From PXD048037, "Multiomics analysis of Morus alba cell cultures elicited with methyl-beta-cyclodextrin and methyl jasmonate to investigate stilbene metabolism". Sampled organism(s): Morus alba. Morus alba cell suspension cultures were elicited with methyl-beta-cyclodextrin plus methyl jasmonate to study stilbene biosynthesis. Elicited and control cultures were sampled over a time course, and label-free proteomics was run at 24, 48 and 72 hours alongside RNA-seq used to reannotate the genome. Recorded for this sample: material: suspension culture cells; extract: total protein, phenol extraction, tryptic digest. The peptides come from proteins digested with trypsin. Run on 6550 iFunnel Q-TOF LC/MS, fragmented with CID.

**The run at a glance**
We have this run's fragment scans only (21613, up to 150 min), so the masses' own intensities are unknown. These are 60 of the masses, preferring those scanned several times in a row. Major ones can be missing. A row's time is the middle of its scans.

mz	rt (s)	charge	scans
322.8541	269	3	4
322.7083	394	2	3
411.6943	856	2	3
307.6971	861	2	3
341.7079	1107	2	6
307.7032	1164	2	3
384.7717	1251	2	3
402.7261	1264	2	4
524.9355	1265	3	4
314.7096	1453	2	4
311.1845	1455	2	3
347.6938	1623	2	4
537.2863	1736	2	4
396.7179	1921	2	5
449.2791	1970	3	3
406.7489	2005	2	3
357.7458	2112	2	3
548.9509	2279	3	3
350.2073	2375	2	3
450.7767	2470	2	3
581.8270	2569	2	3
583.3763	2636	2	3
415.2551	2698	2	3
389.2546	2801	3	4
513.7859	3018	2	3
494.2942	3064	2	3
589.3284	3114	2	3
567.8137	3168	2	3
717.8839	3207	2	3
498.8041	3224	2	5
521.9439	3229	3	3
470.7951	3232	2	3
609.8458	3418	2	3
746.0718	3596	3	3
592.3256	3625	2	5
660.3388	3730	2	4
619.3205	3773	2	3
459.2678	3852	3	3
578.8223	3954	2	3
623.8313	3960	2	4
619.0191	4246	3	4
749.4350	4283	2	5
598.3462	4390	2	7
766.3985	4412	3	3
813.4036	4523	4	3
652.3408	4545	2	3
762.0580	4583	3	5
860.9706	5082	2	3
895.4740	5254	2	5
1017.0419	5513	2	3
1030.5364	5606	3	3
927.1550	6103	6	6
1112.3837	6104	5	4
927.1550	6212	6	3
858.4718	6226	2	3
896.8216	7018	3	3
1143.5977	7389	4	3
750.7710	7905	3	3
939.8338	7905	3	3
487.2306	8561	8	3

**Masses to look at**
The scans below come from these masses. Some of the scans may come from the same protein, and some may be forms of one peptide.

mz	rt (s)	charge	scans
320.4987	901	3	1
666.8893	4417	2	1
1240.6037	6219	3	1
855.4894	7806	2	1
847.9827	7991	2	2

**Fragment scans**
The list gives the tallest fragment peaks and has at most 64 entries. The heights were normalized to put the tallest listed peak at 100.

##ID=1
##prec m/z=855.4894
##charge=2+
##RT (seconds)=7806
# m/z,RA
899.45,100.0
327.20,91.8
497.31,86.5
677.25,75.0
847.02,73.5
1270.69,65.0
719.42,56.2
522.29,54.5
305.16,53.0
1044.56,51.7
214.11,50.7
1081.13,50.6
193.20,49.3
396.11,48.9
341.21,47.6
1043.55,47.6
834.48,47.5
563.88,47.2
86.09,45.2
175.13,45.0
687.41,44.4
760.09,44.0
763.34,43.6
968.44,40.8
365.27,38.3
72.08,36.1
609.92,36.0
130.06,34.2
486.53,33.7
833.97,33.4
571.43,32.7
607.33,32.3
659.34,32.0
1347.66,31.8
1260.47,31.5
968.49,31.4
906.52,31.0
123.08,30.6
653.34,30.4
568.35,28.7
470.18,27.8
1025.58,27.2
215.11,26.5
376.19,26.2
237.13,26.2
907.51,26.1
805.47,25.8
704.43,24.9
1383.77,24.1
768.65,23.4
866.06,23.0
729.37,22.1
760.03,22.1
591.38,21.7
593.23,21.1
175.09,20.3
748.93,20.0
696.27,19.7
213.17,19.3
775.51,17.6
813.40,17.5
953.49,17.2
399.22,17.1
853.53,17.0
Best hit: [Carbamyl]-GILLGAVHGVVESLFR (strong, 85%)
Fragment assignments:
72.08 V immonium
86.09 L/I immonium
305.16 y_2-NH3
327.20 b_3
497.31 b_5
522.29 y_4
568.35 b_6
607.33 y_11++
748.93 y_14++
805.47 y_15++
906.52 y_8
1043.55 y_9
1044.56 y_9 isotope
1270.69 y_12
1383.77 y_13

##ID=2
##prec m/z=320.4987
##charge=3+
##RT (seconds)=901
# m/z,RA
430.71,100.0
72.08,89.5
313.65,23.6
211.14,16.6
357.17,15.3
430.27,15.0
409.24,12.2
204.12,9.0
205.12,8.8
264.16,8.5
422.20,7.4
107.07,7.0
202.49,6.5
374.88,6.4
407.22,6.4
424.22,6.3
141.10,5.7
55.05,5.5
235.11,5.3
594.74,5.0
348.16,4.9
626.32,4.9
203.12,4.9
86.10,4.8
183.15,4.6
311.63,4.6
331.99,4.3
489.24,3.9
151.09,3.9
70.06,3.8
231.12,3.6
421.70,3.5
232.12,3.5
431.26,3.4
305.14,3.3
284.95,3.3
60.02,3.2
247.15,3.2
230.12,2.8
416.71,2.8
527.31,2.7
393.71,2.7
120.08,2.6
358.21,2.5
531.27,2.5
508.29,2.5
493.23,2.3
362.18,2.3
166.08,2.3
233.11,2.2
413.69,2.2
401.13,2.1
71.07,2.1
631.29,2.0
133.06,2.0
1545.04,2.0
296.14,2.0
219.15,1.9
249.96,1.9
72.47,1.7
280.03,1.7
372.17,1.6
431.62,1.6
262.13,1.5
Best hit: VFSHMKPN (very strong, 99%)
Fragment assignments:
70.06 P immonium
72.08 V immonium
120.08 F immonium
133.06 y_1
219.15 a_2
230.12 y_2
235.11 int(FS)
247.15 b_2
305.14 y_5-NH3++
313.65 y_5++
357.17 y_6++
358.21 y_3
372.17 int(FSH)
421.70 y_7-H2O++
422.20 y_7-NH3++
430.71 y_7++
489.24 y_4
626.32 y_5

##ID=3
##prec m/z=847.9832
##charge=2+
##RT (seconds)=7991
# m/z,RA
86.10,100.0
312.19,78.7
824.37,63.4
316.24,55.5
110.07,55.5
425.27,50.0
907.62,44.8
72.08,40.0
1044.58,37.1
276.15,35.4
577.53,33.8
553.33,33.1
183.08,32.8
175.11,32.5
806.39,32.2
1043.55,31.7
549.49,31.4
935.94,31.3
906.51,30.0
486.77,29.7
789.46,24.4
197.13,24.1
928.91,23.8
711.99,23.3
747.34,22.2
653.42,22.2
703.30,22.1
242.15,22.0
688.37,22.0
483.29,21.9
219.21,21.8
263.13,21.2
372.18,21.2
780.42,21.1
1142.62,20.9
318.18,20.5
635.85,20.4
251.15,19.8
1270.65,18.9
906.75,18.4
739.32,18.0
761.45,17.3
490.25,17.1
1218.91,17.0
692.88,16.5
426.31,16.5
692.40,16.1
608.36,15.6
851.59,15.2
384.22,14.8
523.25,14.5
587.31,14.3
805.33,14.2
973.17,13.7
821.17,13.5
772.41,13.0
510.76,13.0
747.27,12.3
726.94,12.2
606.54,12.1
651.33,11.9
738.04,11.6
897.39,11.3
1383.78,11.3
Best hit: [Formyl]-GILLGAVHGVVESLFR (very weak, 35%)
Fragment assignments:
72.08 V immonium
86.10 L/I immonium
110.07 H immonium
312.19 b_3
425.27 b_4
553.33 b_6
635.85 y_12++
651.33 y_5
692.40 y_13++
789.46 b_8
906.51 y_8
1043.55 y_9
1142.62 y_10
1383.78 y_13

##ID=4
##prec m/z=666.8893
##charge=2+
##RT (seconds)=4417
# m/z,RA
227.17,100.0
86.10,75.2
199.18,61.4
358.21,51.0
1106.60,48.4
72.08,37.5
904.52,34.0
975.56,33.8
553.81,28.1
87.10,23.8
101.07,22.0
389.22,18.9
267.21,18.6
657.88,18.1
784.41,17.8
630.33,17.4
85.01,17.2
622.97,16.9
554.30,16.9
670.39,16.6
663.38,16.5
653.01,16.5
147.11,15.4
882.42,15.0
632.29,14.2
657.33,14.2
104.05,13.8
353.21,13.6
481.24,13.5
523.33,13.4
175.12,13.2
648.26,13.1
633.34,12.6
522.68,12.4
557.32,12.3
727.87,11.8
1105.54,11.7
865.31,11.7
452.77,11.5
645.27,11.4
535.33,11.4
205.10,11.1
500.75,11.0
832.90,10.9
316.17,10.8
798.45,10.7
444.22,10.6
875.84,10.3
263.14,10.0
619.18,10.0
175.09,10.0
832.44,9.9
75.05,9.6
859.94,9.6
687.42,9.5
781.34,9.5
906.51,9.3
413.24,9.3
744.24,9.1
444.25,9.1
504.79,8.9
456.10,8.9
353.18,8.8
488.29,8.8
Best hit: LIMAQIQFLQK (very strong, 99%)
Fragment assignments:
86.10 L/I immonium
101.07 Q immonium
147.11 y_1
199.18 a_2
227.17 b_2
316.17 int(IMA)
358.21 b_3
389.22 int(IQF)
444.22 int(IMAQ)
444.25 y_7-NH3++
452.77 y_7++
488.29 y_8++
535.33 y_4
553.81 y_9++
557.32 b_5
657.88 p-H2O++
663.38 y_5
670.39 b_6
798.45 b_7
904.52 y_7
975.56 y_8
1106.60 y_9

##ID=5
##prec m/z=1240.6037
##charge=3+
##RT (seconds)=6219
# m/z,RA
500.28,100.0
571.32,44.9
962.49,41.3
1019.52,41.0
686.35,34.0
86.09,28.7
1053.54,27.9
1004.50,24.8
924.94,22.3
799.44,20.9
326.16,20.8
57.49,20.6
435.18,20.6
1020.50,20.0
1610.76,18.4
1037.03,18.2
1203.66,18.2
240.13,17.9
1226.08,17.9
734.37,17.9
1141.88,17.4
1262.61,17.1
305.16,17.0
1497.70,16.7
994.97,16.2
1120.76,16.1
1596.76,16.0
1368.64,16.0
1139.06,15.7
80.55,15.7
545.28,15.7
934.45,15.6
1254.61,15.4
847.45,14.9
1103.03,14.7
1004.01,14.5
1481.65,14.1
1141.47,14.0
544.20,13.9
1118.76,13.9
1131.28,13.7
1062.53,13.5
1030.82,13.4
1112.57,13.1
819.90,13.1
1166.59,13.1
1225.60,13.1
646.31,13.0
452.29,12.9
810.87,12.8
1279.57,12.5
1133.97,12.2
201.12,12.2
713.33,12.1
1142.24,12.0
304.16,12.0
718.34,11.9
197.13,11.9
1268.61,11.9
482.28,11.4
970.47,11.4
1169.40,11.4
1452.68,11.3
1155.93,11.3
Best hit: LVTVEEGFPQHGVGAEICASVVEDSFGYLDAPVER (strong, 90%)
Fragment assignments:
86.09 L/I immonium
304.16 y_2
482.28 y_4-H2O
500.28 y_4
571.32 y_5
686.35 y_6
799.44 y_7
924.94 b_18-H2O++
962.49 y_8
1004.50 b_20-NH3++
1019.52 y_9
1053.54 b_21-H2O++
1062.53 b_21++
1166.59 y_10
1225.60 b_24-NH3++
1268.61 b_25-H2O++
1368.64 y_12
1452.68 b_28-NH3++
1497.70 y_13
1596.76 y_14
1610.76 b_31++

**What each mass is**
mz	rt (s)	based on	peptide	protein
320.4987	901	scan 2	VFSHMKPN	Acetohydroxy-acid reductoisomerase (W9R9X3)
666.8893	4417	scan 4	LIMAQIQFLQK	Uncharacterized protein (W9S4C0)
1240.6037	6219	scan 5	LVTVEEGFPQHGVGAEICASVVEDSFGYLDAPVER	Pyruvate dehydrogenase E1 component subunit beta (W9QLJ3)
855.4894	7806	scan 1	[Carbamyl]-GILLGAVHGVVESLFR	Acetohydroxy-acid reductoisomerase (W9R9X3)
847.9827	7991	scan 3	[Formyl]-GILLGAVHGVVESLFR (only a guess)	Acetohydroxy-acid reductoisomerase (W9R9X3), if the peptide is right

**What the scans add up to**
- Scans 1 and 2: 2 peptides of Acetohydroxy-acid reductoisomerase (L484_004803, W9R9X3, Morus notabilis). These scans cover residues 198-205 and 307-322 of its 427 residues. Scan 3 may belong here too.